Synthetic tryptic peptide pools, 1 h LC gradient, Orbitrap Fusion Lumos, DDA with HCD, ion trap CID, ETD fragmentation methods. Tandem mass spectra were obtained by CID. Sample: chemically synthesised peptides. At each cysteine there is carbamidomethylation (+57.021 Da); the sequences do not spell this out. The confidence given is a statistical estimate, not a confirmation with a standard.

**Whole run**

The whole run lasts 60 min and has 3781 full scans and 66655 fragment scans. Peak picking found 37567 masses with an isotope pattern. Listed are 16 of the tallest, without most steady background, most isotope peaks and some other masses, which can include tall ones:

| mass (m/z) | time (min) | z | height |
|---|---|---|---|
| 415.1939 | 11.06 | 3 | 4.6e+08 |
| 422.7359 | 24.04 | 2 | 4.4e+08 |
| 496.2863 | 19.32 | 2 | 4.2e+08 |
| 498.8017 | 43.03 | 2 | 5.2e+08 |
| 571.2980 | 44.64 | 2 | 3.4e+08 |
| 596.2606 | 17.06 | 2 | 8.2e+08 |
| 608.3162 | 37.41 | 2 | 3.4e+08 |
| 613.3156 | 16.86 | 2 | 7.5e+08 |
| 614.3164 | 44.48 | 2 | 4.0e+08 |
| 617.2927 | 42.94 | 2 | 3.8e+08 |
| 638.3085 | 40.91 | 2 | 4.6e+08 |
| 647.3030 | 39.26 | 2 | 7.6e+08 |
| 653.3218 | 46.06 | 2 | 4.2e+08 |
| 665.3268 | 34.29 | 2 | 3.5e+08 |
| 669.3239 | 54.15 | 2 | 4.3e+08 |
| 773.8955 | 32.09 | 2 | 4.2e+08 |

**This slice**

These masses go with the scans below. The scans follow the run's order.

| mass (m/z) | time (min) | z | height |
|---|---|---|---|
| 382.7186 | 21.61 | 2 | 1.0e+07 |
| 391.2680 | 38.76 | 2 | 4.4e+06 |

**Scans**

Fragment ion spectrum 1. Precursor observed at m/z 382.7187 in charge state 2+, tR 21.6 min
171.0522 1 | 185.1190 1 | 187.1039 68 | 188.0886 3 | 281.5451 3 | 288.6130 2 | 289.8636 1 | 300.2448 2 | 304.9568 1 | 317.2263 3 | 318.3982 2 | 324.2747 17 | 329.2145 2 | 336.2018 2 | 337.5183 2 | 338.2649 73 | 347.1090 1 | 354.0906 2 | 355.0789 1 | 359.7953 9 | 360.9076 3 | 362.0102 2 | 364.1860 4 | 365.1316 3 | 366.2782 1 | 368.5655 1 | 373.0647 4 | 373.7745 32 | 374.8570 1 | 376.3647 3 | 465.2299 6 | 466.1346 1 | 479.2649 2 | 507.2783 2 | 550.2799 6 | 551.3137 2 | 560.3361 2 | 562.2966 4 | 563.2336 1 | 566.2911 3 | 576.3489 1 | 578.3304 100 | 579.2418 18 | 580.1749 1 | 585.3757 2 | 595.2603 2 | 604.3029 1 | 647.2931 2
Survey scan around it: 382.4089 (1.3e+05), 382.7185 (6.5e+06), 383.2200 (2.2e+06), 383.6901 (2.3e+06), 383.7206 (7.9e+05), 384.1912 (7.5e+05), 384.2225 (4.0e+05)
Top hit: VVHELPA
Match probability: 95%
Other possibilities: none
Fragment annotation:
y2+: 187.1039
b3+: 336.2018
b4+: 465.2299
int(VHEL): 479.2649
y5+: 566.2911
b5+: 578.3304

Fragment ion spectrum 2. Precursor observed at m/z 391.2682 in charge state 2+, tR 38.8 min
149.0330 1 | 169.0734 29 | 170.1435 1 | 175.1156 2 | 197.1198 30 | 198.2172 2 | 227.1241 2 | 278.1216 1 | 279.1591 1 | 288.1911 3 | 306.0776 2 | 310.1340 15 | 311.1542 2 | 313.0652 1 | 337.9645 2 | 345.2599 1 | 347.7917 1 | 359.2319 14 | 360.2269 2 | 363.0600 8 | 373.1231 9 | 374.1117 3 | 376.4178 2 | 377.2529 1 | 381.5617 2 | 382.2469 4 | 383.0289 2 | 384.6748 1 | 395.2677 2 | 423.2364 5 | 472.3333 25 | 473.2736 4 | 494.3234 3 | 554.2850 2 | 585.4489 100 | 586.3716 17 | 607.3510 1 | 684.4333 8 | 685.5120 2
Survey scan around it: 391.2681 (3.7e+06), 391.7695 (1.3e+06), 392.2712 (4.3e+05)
Top hit: PVLLALR
Match probability: 80%
Other possibilities: none
Fragment annotation:
y1+: 175.1156
y3+: 359.2319
y4+: 472.3333
b5+: 494.3234

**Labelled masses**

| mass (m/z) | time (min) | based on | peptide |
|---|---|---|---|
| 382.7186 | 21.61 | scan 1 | VVHELPA |
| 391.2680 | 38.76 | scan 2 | PVLLALR (uncertain) |